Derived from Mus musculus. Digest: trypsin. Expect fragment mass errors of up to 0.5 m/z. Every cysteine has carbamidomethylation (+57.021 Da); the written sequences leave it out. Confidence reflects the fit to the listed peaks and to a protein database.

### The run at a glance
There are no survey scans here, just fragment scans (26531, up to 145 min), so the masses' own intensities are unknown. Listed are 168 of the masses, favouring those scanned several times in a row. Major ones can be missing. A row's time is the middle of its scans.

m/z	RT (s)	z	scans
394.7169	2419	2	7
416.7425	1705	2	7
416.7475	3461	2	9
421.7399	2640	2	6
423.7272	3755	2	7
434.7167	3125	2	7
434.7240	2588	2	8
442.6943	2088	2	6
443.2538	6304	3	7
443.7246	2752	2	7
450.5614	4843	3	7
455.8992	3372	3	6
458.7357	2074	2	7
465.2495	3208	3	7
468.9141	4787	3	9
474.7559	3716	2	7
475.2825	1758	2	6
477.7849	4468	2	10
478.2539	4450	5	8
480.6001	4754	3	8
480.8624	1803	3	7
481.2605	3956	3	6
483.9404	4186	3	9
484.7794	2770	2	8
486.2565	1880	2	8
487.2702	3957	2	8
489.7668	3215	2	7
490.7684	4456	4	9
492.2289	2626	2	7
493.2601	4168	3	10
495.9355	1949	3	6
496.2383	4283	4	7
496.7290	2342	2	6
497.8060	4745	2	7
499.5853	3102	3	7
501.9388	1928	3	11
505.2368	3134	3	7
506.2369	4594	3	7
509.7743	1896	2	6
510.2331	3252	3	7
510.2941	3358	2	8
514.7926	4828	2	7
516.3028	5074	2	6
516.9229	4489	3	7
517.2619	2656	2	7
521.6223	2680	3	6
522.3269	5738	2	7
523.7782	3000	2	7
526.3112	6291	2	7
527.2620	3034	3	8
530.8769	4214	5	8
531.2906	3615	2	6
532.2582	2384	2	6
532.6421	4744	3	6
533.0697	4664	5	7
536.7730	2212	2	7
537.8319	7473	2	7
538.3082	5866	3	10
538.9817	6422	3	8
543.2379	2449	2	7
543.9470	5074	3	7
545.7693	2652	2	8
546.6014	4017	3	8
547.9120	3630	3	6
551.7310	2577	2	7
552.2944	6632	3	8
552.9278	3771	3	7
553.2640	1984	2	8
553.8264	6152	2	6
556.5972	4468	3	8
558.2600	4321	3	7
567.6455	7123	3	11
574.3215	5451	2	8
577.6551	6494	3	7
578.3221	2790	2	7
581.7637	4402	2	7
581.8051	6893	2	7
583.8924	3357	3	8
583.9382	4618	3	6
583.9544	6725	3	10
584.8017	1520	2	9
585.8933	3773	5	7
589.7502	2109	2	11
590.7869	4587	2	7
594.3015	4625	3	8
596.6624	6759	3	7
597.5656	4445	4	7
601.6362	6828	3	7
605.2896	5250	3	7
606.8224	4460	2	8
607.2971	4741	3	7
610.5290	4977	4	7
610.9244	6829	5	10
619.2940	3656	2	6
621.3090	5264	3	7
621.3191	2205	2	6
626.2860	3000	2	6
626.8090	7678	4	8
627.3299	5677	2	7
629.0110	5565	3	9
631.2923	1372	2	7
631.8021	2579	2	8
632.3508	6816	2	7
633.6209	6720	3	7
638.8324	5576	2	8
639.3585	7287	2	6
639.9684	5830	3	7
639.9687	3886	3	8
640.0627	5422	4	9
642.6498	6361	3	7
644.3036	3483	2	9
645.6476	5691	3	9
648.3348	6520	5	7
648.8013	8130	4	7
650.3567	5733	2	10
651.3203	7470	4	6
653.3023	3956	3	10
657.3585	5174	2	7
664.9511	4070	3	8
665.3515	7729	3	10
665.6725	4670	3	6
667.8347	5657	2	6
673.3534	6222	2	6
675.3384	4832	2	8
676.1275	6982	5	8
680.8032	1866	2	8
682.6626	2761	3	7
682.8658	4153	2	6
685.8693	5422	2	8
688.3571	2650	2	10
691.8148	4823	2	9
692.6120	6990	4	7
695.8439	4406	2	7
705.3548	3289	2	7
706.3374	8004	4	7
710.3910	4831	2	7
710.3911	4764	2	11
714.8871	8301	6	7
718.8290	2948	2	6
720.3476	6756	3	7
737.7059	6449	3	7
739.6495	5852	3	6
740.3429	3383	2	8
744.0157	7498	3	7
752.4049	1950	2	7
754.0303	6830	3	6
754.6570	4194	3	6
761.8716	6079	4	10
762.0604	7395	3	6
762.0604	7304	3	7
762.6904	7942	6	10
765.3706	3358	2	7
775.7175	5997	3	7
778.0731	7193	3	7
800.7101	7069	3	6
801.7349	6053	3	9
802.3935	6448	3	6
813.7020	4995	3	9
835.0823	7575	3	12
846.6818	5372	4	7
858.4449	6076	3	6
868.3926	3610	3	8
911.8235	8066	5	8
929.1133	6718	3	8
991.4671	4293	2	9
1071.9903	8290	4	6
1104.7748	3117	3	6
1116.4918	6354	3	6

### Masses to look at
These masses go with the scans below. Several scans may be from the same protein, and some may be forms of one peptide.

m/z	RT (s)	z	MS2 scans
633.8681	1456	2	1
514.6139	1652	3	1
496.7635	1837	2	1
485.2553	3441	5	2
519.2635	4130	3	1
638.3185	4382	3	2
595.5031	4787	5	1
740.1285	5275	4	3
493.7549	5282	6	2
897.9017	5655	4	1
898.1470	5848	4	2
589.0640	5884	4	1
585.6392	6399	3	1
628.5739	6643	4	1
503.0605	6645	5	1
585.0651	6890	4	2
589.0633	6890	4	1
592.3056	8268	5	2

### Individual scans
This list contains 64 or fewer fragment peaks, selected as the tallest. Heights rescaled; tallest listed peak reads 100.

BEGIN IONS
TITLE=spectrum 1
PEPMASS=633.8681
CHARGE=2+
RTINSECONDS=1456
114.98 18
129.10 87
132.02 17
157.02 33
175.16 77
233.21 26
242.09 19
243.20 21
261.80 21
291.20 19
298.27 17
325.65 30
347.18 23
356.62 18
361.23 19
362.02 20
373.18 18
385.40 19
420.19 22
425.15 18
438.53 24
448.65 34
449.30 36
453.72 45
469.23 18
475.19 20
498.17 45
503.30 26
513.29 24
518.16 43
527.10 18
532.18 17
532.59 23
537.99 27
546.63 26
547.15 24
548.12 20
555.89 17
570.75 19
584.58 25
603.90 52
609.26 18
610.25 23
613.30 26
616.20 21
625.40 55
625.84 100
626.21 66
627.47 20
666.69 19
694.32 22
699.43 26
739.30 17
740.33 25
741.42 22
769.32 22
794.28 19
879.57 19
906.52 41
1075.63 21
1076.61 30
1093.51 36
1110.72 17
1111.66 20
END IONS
Call: KLERLEHVSR 99%
Source protein: Murinoglobulin-1 (Mug1, P28665)
Marked peaks:
- 175.16: y1
- 361.23: y3
- 498.17: y4
- 627.47: y5
- 740.33: y6
- 448.65: y7++
- 513.29: y8++
- 242.09: b2
- 527.10: b4
- 769.32: b6
- 906.52: b7
- 453.72: b7++
- 157.02: y1-H2O
- 609.26: y5-H2O
- 610.25: y5-NH3
- 1075.63: b9-NH3
- 625.84: precursor-NH3++

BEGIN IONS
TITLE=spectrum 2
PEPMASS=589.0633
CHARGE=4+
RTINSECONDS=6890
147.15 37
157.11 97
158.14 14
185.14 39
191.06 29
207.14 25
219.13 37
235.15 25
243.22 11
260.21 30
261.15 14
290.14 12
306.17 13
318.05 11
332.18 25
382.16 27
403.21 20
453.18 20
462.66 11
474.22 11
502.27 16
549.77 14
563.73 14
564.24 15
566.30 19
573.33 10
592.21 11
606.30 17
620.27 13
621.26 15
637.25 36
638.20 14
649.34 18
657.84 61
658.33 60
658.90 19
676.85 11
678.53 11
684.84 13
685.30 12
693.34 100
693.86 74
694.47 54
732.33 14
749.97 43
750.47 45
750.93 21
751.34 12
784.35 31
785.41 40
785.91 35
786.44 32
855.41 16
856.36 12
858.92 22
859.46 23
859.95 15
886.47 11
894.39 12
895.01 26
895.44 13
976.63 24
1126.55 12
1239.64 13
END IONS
Call: ALM(ox)AYAFALAGNQNKRDEILK 70% / ALM(ox)AYAFALAGNQDKRNEILK 30%
Source protein: Murinoglobulin-1 (Mug1, P28665), if the peptide is right
Marked peaks (top candidate):
- 147.15: y1
- 260.21: y2
- 502.27: y4
- 657.84: y11++
- 693.34: y12++
- 462.66: y12+++
- 749.97: y13++
- 785.41: y14++
- 859.46: y15++
- 573.33: y15+++
- 894.39: y16++
- 185.14: b2
- 332.18: b3
- 403.21: b4
- 566.30: b5
- 637.25: b6
- 784.35: b7
- 855.41: b8
- 606.30: b12++
- 243.22: y2-NH3
- 157.11: a2
- 638.20: b6 isotope

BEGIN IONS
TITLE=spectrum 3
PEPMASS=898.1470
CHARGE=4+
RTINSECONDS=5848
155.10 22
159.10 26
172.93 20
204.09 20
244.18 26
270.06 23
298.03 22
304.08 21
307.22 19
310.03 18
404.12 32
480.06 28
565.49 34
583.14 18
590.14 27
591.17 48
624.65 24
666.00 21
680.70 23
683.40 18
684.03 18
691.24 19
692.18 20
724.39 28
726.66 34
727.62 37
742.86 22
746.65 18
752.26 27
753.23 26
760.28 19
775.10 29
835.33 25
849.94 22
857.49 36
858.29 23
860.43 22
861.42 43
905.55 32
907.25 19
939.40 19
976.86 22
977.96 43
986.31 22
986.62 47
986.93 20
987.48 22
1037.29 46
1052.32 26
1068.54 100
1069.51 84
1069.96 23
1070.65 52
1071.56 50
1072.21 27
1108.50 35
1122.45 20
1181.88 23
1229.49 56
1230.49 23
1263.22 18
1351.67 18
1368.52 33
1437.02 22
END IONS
Call: YCRPNGLWDGETAVCDN(deam)GASHCPNPGISVGTAR 50% / YCRPNGLWDGETAVCDNGASHCPN(deam)PGISVGTAR 20% / other 30%
Source protein: Complement C2 (C2, P21180), if the peptide is right
Marked peaks (top candidate):
- 404.12: y4
- 590.14: y6
- 760.28: y8
- 857.49: y9
- 1068.54: y11
- 683.40: y13++
- 905.55: y18++
- 986.31: y19++
- 480.06: b3
- 691.24: b5
- 861.42: b7
- 1181.88: b21++
- 1263.22: y25-H2O++
- 159.10: immonium W

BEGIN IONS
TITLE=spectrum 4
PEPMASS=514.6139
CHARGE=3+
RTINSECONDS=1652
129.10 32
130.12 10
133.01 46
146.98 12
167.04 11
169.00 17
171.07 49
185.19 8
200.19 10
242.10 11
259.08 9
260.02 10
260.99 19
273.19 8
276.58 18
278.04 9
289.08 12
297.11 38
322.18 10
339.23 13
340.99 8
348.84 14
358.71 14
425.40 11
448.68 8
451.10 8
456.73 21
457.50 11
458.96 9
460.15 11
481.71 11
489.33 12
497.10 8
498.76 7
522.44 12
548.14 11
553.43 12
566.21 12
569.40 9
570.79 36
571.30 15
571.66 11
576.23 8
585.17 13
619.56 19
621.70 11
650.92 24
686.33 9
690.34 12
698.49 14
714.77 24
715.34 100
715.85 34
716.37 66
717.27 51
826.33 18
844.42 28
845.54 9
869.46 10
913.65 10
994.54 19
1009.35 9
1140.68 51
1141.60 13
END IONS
Call: IGACPAKKPAQCLK 99%
Source protein: Antileukoproteinase (Slpi, P97430)
Marked peaks:
- 146.98: y1
- 548.14: y4
- 716.37: y6
- 358.71: y6++
- 844.42: y7
- 522.44: y9++
- 348.84: y9+++
- 1140.68: y10
- 570.79: y10++
- 650.92: y11++
- 686.33: y12++
- 715.34: y13++
- 171.07: b2
- 242.10: b3
- 826.33: b8
- 994.54: b10
- 129.10: y1-H2O
- 698.49: b13++ or b7
- 845.54: y7 isotope
- 1141.60: y10 isotope

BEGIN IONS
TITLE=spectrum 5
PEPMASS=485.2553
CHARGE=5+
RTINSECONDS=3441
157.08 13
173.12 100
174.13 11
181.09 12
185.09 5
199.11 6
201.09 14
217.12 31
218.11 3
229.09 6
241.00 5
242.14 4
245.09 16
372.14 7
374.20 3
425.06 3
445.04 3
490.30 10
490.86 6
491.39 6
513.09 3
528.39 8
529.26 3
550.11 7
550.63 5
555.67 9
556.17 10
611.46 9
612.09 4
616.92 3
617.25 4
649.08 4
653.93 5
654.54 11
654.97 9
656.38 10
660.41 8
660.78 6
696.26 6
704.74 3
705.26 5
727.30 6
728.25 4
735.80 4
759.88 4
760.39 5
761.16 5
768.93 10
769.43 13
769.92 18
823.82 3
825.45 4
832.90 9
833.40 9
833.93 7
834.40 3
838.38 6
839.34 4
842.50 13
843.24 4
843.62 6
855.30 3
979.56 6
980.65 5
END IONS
Call: SLDEEAIKENNSIHWKRPQK 99%
Source protein: Murinoglobulin-1 (Mug1, P28665)
Marked peaks:
- 372.14: y3
- 528.39: y4
- 656.38: y5
- 842.50: y6
- 979.56: y7
- 490.30: y7++
- 768.93: y12++
- 833.40: y13++
- 555.67: y13+++
- 201.09: b2
- 825.45: y6-NH3
- 173.12: a2
- 556.17: b5-H2O or b10-H2O++
- 529.26: y4 isotope

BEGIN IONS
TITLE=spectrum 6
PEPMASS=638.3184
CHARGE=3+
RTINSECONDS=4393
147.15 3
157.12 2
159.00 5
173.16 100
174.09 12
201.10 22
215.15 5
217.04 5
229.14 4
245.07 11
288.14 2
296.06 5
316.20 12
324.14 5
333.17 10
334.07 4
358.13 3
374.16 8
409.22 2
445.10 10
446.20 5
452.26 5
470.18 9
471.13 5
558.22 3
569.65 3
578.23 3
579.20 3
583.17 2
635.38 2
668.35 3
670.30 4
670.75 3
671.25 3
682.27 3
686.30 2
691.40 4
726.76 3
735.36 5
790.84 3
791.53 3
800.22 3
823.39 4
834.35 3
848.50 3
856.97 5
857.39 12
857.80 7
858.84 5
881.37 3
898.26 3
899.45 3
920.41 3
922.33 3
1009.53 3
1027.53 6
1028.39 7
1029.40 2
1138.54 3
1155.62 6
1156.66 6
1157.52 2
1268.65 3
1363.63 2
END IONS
Against scan 5, the neutral mass is about 509.31 Da lighter. Shared peaks include scan 5's b2. Shifted by that mass: scan 5's y5 to 147.15 (y1 here), y6 to 333.17 (y2 here), y7 to 470.18 (y3 here).
Call: SLDEEAIKENNSIHWK 99%
Source protein: Murinoglobulin-1 (Mug1, P28665)
Marked peaks:
- 147.15: y1
- 333.17: y2
- 470.18: y3
- 583.17: y4
- 1027.53: y8
- 1155.62: y9
- 578.23: y9++
- 1268.65: y10
- 857.39: y14++
- 201.10: b2
- 445.10: b4
- 452.26: y3-H2O
- 881.37: y7-NH3
- 173.16: a2
- 288.14: a3
- 316.20: b3 or y2-NH3
- 159.00: immonium W

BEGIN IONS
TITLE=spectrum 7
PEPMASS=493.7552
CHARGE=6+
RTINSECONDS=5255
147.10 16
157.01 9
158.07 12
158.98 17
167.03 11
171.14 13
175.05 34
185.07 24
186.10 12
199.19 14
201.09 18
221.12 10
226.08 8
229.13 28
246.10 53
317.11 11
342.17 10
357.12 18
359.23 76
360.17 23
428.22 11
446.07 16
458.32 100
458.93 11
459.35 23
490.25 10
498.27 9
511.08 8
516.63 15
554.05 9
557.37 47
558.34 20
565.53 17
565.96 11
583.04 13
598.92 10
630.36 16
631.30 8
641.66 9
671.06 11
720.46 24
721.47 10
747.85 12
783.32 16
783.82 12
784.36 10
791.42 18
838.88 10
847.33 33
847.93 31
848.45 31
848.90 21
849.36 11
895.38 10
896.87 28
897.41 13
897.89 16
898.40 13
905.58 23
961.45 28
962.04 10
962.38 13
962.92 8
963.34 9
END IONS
Call: KSEHHLYKPQASSAEVEMNAYVVLAR 99%
Source protein: Murinoglobulin-1 (Mug1, P28665)
Marked peaks:
- 175.05: y1
- 246.10: y2
- 359.23: y3
- 458.32: y4
- 557.37: y5
- 720.46: y6
- 791.42: y7
- 905.58: y8
- 895.38: b7
- 747.85: b13++
- 847.33: b15++
- 896.87: b16++
- 961.45: b17++
- 158.07: y1-NH3
- 229.13: y2-NH3
- 342.17: y3-NH3
- 360.17: y3 isotope
- 558.34: y5 isotope
- 721.47: y6 isotope

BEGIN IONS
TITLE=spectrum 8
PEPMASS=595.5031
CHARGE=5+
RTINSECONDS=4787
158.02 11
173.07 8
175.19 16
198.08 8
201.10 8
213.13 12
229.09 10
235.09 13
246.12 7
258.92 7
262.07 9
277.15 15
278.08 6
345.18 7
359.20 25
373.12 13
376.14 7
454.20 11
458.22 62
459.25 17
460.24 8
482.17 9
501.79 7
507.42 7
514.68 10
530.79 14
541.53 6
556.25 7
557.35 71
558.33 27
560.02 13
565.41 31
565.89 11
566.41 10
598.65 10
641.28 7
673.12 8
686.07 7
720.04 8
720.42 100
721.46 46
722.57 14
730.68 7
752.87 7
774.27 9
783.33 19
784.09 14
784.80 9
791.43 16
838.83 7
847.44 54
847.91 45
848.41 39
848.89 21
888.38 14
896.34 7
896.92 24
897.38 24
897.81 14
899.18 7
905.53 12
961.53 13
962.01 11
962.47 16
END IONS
Against scan 7, this peptide measures about 15.99 Da heavier. Shared peaks include that scan's y1, y2, y3, y4, y5, y6, y7 and y8.
Call: KSEHHLYKPQASSAEVEM(ox)NAYVVLAR 99%
Source protein: Murinoglobulin-1 (Mug1, P28665)
Marked peaks:
- 175.19: y1
- 246.12: y2
- 359.20: y3
- 458.22: y4
- 557.35: y5
- 720.42: y6
- 791.43: y7
- 905.53: y8
- 345.18: b3
- 173.07: b3++
- 482.17: b4
- 783.33: b14++
- 847.44: b15++
- 565.41: b15+++
- 897.38: b16++
- 961.53: b17++
- 158.02: y1-NH3
- 229.09: y2-NH3
- 198.08: b2-H2O
- 454.20: a4
- 459.25: y4 isotope
- 558.33: y5 isotope
- 721.46: y6 isotope

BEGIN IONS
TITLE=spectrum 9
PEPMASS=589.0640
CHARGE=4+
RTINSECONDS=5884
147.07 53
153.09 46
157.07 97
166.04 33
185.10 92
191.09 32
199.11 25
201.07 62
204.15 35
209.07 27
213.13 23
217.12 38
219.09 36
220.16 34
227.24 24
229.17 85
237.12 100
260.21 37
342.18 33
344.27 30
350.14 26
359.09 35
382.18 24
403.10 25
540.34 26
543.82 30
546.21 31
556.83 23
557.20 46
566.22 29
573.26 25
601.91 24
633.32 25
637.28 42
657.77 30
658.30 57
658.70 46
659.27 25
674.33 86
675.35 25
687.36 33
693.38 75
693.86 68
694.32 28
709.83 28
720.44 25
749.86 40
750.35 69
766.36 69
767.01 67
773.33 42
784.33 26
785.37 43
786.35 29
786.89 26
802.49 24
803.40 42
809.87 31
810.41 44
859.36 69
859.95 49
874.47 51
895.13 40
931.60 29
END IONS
Call: ALM(ox)AYAFALAGNQNKRDEILK 80% / ALM(ox)AYAFALAGNQDKRNEILK 15%
Source protein: Murinoglobulin-1 (Mug1, P28665), if the peptide is right
Marked peaks (top candidate):
- 147.07: y1
- 260.21: y2
- 773.33: y6
- 658.30: y11++
- 693.38: y12++
- 750.35: y13++
- 785.37: y14++
- 859.36: y15++
- 573.26: y15+++
- 185.10: b2
- 403.10: b4
- 566.22: b5
- 637.28: b6
- 784.33: b7
- 157.07: a2

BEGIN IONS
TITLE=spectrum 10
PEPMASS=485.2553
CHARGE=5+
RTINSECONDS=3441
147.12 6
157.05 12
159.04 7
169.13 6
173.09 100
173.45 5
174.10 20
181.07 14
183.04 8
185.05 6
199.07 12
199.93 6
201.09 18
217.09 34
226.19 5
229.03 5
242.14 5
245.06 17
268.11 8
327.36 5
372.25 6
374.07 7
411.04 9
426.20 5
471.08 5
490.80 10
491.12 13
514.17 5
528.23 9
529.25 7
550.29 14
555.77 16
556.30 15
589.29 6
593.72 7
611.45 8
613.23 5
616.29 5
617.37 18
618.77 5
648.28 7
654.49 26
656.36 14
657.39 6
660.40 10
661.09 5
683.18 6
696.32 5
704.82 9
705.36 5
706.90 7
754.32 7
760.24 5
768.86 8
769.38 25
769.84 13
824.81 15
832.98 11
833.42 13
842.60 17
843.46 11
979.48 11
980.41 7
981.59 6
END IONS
Same precursor as scan 5 and at about the same time. The peaks in common include that scan's y3, y4, y5, y6, y7, y12++, y13++ and y13+++.
Call: SLDEEAIKENNSIHWKRPQK 99%
Source protein: Murinoglobulin-1 (Mug1, P28665)
Marked peaks:
- 147.12: y1
- 372.25: y3
- 528.23: y4
- 656.36: y5
- 842.60: y6
- 979.48: y7
- 704.82: y11++
- 769.38: y12++
- 833.42: y13++
- 555.77: y13+++
- 201.09: b2
- 183.04: b2-H2O
- 173.09: a2
- 617.37: y15+++ or a6
- 159.04: immonium W
- 657.39: y5 isotope
- 843.46: y6 isotope
- 980.41: y7 isotope

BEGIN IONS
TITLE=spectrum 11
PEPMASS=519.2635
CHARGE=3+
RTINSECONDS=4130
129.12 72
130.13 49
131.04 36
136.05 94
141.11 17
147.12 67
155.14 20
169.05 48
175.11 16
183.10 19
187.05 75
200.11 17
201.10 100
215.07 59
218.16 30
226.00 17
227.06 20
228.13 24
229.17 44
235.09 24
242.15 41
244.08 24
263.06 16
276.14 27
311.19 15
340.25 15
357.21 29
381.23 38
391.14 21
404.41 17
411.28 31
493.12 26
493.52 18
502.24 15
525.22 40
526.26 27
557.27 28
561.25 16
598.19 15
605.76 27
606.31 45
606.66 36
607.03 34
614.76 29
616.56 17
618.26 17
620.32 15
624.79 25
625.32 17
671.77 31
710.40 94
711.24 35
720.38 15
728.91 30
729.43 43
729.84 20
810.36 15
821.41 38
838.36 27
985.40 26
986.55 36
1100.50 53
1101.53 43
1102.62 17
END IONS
Call: VDLQDFQGKGSYAK 99%
Source protein: Ficolin-1 (Fcn1, O70165)
Marked peaks:
- 147.12: y1
- 218.16: y2
- 381.23: y3
- 525.22: y5
- 710.40: y7
- 838.36: y8
- 985.40: y9
- 493.12: y9++
- 1100.50: y10
- 614.76: y11++
- 671.77: y12++
- 728.91: y13++
- 215.07: b2
- 129.12: y1-H2O
- 200.11: y2-H2O
- 605.76: y11-H2O++
- 187.05: a2
- 136.05: immonium Y
- 711.24: y7 isotope
- 1101.53: y10 isotope

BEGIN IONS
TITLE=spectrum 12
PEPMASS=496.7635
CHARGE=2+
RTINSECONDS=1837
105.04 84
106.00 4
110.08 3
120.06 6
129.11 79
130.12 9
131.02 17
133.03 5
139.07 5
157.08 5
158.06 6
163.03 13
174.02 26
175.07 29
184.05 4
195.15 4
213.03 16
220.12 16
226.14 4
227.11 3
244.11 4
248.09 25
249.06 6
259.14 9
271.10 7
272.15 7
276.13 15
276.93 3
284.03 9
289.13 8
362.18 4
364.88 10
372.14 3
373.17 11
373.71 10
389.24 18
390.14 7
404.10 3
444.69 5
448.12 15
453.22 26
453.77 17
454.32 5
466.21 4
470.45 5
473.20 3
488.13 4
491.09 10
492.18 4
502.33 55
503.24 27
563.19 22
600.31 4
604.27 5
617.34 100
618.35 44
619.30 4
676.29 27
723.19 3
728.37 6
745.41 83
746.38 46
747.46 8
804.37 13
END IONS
Call: SCKDLLTR 99%
Source protein: Ficolin-1 (Fcn1, O70165)
Marked peaks:
- 175.07: y1
- 276.13: y2
- 389.24: y3
- 502.33: y4
- 617.34: y5
- 745.41: y6
- 373.17: y6++
- 453.22: y7++
- 248.09: b2
- 491.09: b4
- 604.27: b5
- 157.08: y1-H2O
- 158.06: y1-NH3
- 259.14: y2-NH3
- 372.14: y3-NH3
- 600.31: y5-NH3
- 728.37: y6-NH3
- 473.20: b4-H2O
- 220.12: a2
- 492.18: b4 isotope
- 618.35: y5 isotope
- 746.38: y6 isotope

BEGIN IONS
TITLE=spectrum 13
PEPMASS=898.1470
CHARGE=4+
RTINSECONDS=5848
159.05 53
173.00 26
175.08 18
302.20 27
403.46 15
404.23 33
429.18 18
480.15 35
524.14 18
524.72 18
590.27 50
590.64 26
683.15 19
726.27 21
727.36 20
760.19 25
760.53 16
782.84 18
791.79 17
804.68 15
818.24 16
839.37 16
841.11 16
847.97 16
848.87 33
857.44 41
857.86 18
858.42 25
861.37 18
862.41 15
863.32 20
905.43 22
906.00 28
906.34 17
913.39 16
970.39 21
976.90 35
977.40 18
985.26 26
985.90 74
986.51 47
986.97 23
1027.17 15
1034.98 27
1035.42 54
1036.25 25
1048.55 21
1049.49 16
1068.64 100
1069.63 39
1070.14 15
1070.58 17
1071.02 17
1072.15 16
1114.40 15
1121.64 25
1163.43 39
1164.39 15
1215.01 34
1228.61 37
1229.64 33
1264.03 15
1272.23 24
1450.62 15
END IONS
Call: YCRPN(deam)GLWDGETAVCDNGASHCPNPGISVGTAR 95%
Source protein: Complement C2 (C2, P21180)
Marked peaks:
- 175.08: y1
- 404.23: y4
- 590.27: y6
- 760.53: y8
- 857.44: y9
- 429.18: y9++
- 1068.64: y11
- 1228.61: y12
- 847.97: y17++
- 905.43: y18++
- 985.90: y19++
- 1035.42: y20++
- 480.15: b3
- 1048.55: b8
- 524.72: b8++
- 1163.43: b9
- 1450.62: b12
- 159.05: immonium W
- 1049.49: b8 isotope
- 1164.39: b9 isotope
- 1229.64: y12 isotope

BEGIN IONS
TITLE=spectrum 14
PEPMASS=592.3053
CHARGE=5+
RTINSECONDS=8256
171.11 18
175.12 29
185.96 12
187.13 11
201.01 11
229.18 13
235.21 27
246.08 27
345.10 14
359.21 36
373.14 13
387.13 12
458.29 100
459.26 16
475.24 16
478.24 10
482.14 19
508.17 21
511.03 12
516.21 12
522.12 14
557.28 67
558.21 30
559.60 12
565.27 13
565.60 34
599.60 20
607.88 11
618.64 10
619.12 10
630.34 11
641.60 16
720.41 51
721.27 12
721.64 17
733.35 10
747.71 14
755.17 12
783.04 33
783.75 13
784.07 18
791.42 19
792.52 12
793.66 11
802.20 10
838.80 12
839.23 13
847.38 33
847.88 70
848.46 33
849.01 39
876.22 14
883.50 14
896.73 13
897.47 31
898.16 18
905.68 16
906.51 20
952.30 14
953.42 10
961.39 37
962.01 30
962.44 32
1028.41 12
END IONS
Same neutral mass as scan 7, in a different charge state, but 50 min later. Shared peaks include that scan's b17++, y1, y2, y3, y4, y5, y6 and y7.
Call: KSEHHLYKPQASSAEVEMNAYVVLAR 99%
Source protein: Murinoglobulin-1 (Mug1, P28665)
Marked peaks:
- 175.12: y1
- 246.08: y2
- 359.21: y3
- 458.29: y4
- 557.28: y5
- 720.41: y6
- 791.42: y7
- 733.35: y13++
- 345.10: b3
- 482.14: b4
- 783.04: b14++
- 847.88: b15++
- 565.60: b15+++
- 961.39: b17++
- 459.26: y4 isotope
- 558.21: y5 isotope
- 721.27: y6 isotope
- 792.52: y7 isotope

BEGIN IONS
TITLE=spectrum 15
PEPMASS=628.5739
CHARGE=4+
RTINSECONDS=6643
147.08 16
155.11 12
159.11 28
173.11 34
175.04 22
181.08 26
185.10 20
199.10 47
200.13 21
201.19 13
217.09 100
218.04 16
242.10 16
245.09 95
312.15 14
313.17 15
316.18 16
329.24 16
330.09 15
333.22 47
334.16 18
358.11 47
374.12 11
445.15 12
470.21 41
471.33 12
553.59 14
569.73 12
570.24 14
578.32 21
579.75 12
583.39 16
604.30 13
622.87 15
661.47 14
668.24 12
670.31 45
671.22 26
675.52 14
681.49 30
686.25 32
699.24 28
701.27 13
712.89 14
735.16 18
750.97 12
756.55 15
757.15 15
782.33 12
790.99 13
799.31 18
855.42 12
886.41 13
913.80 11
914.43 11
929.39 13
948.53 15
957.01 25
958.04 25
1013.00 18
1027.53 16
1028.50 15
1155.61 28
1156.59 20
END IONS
Against scan 6, this peptide measures about 598.33 Da heavier. Shared peaks include that scan's y1, y2, y3, y4, y8 and y9.
Call: DEILKSLDEEAIKENNSIHWK 99%
Source protein: Murinoglobulin-1 (Mug1, P28665)
Marked peaks:
- 147.08: y1
- 333.22: y2
- 470.21: y3
- 583.39: y4
- 670.31: y5
- 1027.53: y8
- 1155.61: y9
- 735.16: y12++
- 913.80: y15++
- 957.01: y16++
- 756.55: y19+++
- 245.09: b2
- 358.11: b3
- 686.25: b6
- 914.43: b8
- 316.18: y2-NH3
- 668.24: b6-H2O
- 782.33: b7-NH3
- 855.42: b15-H2O++
- 217.09: a2
- 799.31: b7 or y13++
- 159.11: immonium W
- 671.22: y5 isotope
- 1156.59: y9 isotope

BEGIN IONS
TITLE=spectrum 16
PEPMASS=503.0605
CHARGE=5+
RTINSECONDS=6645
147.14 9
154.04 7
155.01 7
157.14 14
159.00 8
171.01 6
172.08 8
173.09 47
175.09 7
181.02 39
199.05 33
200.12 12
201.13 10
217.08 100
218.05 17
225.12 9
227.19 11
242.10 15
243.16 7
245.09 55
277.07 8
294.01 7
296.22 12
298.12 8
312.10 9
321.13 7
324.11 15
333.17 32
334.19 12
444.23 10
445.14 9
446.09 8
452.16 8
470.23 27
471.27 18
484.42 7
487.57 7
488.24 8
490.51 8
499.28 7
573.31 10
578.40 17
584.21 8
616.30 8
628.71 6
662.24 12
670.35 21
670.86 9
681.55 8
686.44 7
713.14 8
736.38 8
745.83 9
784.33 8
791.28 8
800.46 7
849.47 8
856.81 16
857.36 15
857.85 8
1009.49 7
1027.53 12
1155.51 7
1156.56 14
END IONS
Same neutral mass as scan 15, at another charge and at about the same time. The peaks in common include scan 15's b2, b6, y1, y2, y3, y5 and y8.
Call: DEILKSLDEEAIKENNSIHWK 99%
Source protein: Murinoglobulin-1 (Mug1, P28665)
Marked peaks:
- 147.14: y1
- 333.17: y2
- 470.23: y3
- 670.35: y5
- 784.33: y6
- 1027.53: y8
- 856.81: y14++
- 245.09: b2
- 686.44: b6
- 452.16: y3-H2O
- 1009.49: y8-H2O
- 217.08: a2
- 578.40: y9++ or b10-NH3++
- 159.00: immonium W

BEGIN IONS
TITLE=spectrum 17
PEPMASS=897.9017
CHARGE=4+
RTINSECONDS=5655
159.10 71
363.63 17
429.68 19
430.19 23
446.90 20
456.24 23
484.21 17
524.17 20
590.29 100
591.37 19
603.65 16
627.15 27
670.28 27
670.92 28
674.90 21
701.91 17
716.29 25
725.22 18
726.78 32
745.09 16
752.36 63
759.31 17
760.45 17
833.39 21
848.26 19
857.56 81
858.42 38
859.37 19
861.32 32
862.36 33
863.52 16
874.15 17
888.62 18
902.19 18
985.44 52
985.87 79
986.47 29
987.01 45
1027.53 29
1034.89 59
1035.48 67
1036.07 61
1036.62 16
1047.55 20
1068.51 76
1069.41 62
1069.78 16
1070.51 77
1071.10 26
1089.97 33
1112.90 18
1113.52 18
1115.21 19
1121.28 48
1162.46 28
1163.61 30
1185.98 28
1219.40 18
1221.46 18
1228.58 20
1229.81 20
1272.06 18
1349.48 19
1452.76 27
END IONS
Compared with scan 13, the neutral mass is about 0.98 Da lighter. Recurring here: that scan's y6, y9, y11, y12 and y19++.
Call: YCRPNGLWDGETAVCDNGASHCPNPGISVGTAR 99%
Source protein: Complement C2 (C2, P21180)
Marked peaks:
- 590.29: y6
- 857.56: y9
- 1068.51: y11
- 1228.58: y12
- 1452.76: y14
- 726.78: y14++
- 985.87: y19++
- 1034.89: y20++
- 1070.51: y21++
- 1121.28: y22++
- 1185.98: y23++
- 1272.06: y25++
- 861.32: b7
- 1047.55: b8
- 524.17: b8++
- 1162.46: b9
- 1219.40: b10
- 674.90: b11++
- 725.22: b12++
- 1112.90: b20++
- 1115.21: b31+++
- 833.39: a7
- 848.26: y25+++ or y17++
- 159.10: immonium W
- 591.37: y6 isotope
- 858.42: y9 isotope
- 1069.41: y11 isotope

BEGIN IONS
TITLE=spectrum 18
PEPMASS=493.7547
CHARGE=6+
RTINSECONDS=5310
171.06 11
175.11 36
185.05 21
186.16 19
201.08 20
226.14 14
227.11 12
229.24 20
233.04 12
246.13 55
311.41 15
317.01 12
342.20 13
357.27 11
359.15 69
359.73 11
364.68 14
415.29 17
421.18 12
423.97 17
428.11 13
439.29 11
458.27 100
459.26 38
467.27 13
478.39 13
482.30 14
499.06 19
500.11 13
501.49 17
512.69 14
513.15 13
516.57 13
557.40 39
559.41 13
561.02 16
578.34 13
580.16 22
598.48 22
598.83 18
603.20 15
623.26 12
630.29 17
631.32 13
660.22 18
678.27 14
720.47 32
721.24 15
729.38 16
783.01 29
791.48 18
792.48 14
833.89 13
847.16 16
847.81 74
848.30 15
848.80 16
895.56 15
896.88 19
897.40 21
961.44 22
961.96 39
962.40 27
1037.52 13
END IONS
Same precursor as scan 7. Recurring here: scan 7's b15++, y1, y2, y3, y4, y5, y6 and y7.
Call: KSEHHLYKPQASSAEVEMNAYVVLAR 99%
Source protein: Murinoglobulin-1 (Mug1, P28665)
Marked peaks:
- 175.11: y1
- 246.13: y2
- 359.15: y3
- 458.27: y4
- 557.40: y5
- 720.47: y6
- 791.48: y7
- 482.30: b4
- 895.56: b7
- 561.02: b9++
- 783.01: b14++
- 847.81: b15++
- 897.40: b16++
- 961.96: b17++
- 342.20: y3-NH3
- 459.26: y4 isotope

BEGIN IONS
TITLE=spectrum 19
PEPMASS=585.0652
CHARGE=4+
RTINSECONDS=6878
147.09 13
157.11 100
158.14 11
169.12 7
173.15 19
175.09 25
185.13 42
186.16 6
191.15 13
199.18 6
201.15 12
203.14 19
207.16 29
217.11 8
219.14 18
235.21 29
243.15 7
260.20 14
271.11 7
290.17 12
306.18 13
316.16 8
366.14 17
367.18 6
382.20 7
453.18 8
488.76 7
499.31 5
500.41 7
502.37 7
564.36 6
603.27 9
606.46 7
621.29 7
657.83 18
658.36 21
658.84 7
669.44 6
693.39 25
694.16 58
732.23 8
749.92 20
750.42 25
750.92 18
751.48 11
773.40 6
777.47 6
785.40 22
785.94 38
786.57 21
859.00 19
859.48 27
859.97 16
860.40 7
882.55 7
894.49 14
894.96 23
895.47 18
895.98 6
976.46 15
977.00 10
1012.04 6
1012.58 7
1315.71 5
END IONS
Call: ALMAYAFALAGNQNKRDEILK 90% / ALMAYAFALAGNQDKRNEILK 10%
Source protein: Murinoglobulin-1 (Mug1, P28665)
Marked peaks (top candidate):
- 147.09: y1
- 260.20: y2
- 502.37: y4
- 773.40: y6
- 657.83: y11++
- 693.39: y12++
- 749.92: y13++
- 500.41: y13+++
- 785.40: y14++
- 859.00: y15++
- 894.96: y16++
- 976.46: y17++
- 185.13: b2
- 316.16: b3
- 621.29: b6
- 243.15: y2-NH3
- 603.27: b6-H2O
- 157.11: a2

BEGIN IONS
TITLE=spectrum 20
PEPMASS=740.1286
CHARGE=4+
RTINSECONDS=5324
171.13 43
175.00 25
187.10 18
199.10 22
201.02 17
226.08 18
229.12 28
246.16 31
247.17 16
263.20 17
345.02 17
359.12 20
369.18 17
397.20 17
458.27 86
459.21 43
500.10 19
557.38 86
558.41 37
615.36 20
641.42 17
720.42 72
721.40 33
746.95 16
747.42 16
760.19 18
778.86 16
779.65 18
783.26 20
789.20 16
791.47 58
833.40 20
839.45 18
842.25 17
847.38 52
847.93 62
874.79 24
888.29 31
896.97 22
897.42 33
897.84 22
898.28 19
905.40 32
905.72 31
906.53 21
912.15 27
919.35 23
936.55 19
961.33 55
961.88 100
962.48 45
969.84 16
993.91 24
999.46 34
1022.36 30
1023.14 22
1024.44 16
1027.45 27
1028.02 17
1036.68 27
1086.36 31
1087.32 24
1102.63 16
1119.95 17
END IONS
The same neutral mass as scan 18, at another charge and at about the same time. Recurring here: scan 18's b17++, y1, y2, y3, y4, y5, y6 and y7.
Call: KSEHHLYKPQASSAEVEMNAYVVLAR 99%
Source protein: Murinoglobulin-1 (Mug1, P28665)
Marked peaks:
- 175.00: y1
- 246.16: y2
- 359.12: y3
- 458.27: y4
- 557.38: y5
- 720.42: y6
- 791.47: y7
- 905.40: y8
- 1036.68: y9
- 919.35: y17++
- 747.42: b13++
- 847.38: b15++
- 897.42: b16++
- 961.88: b17++
- 1027.45: b18++
- 229.12: y2-NH3
- 199.10: b2-NH3
- 1102.63: b9-H2O
- 558.41: y5 isotope
- 721.40: y6 isotope

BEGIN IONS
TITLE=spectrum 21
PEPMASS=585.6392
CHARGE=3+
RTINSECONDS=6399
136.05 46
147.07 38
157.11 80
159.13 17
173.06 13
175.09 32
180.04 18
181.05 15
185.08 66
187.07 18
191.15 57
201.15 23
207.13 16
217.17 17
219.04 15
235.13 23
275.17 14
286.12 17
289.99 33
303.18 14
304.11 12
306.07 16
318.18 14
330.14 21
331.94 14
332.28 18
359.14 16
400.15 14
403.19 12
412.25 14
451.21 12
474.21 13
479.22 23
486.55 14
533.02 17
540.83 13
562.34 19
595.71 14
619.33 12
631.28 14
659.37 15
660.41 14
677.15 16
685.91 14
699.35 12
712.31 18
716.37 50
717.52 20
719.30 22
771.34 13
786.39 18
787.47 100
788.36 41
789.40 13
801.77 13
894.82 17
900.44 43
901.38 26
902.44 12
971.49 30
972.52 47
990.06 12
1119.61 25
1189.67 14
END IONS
Call: ALM(ox)AYAFALAGNQNKR 99%
Source protein: Murinoglobulin-1 (Mug1, P28665)
Marked peaks:
- 175.09: y1
- 303.18: y2
- 659.37: y5
- 330.14: y5++
- 716.37: y6
- 787.47: y7
- 900.44: y8
- 451.21: y8++
- 971.49: y9
- 486.55: y9++
- 1189.67: y11
- 677.15: y12++
- 712.31: y13++
- 786.39: y14++
- 185.08: b2
- 332.28: b3
- 403.19: b4
- 286.12: y2-NH3
- 699.35: y6-NH3
- 619.33: b6-H2O
- 157.11: a2 or y1-H2O
- 136.05: immonium Y
- 717.52: y6 isotope
- 788.36: y7 isotope
- 901.38: y8 isotope

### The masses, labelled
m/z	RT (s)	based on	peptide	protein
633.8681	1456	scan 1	KLERLEHVSR	Mug1
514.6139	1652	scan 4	IGACPAKKPAQCLK	Slpi
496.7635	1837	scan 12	SCKDLLTR	Fcn1
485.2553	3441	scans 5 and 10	SLDEEAIKENNSIHWKRPQK	Mug1
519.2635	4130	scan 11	VDLQDFQGKGSYAK	Fcn1
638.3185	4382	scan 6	SLDEEAIKENNSIHWK	Mug1
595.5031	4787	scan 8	KSEHHLYKPQASSAEVEM(ox)NAYVVLAR	Mug1
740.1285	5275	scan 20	KSEHHLYKPQASSAEVEMNAYVVLAR	Mug1
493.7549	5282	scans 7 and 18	KSEHHLYKPQASSAEVEMNAYVVLAR	Mug1
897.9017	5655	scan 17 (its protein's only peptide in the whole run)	YCRPNGLWDGETAVCDNGASHCPNPGISVGTAR	C2 (rests on one peptide)
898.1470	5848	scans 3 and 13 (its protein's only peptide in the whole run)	YCRPN(deam)GLWDGETAVCDNGASHCPNPGISVGTAR	C2 (rests on one peptide)
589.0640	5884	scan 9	ALM(ox)AYAFALAGNQNKRDEILK (uncertain)	Mug1, if the peptide is right
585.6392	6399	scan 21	ALM(ox)AYAFALAGNQNKR	Mug1
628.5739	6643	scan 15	DEILKSLDEEAIKENNSIHWK	Mug1
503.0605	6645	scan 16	DEILKSLDEEAIKENNSIHWK	Mug1
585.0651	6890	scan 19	ALMAYAFALAGNQNKRDEILK	Mug1
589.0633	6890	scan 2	ALM(ox)AYAFALAGNQNKRDEILK (uncertain)	Mug1, if the peptide is right
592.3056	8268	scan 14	KSEHHLYKPQASSAEVEMNAYVVLAR	Mug1

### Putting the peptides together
- Scans 1, 5, 6, 7, 8, 10, 14, 15, 16, 18, 19, 20 and 21: 7 peptides of Murinoglobulin-1 (Mug1, P28665). These scans cover residues 1150-1190, 1193-1218 and 1400-1409 of its 1476 residues. Scans 2 and 9 may belong here too.
- Scans 11 and 12: 2 peptides of Ficolin-1 (Fcn1, O70165). These scans cover residues 125-132 and 214-227 of its 334 residues.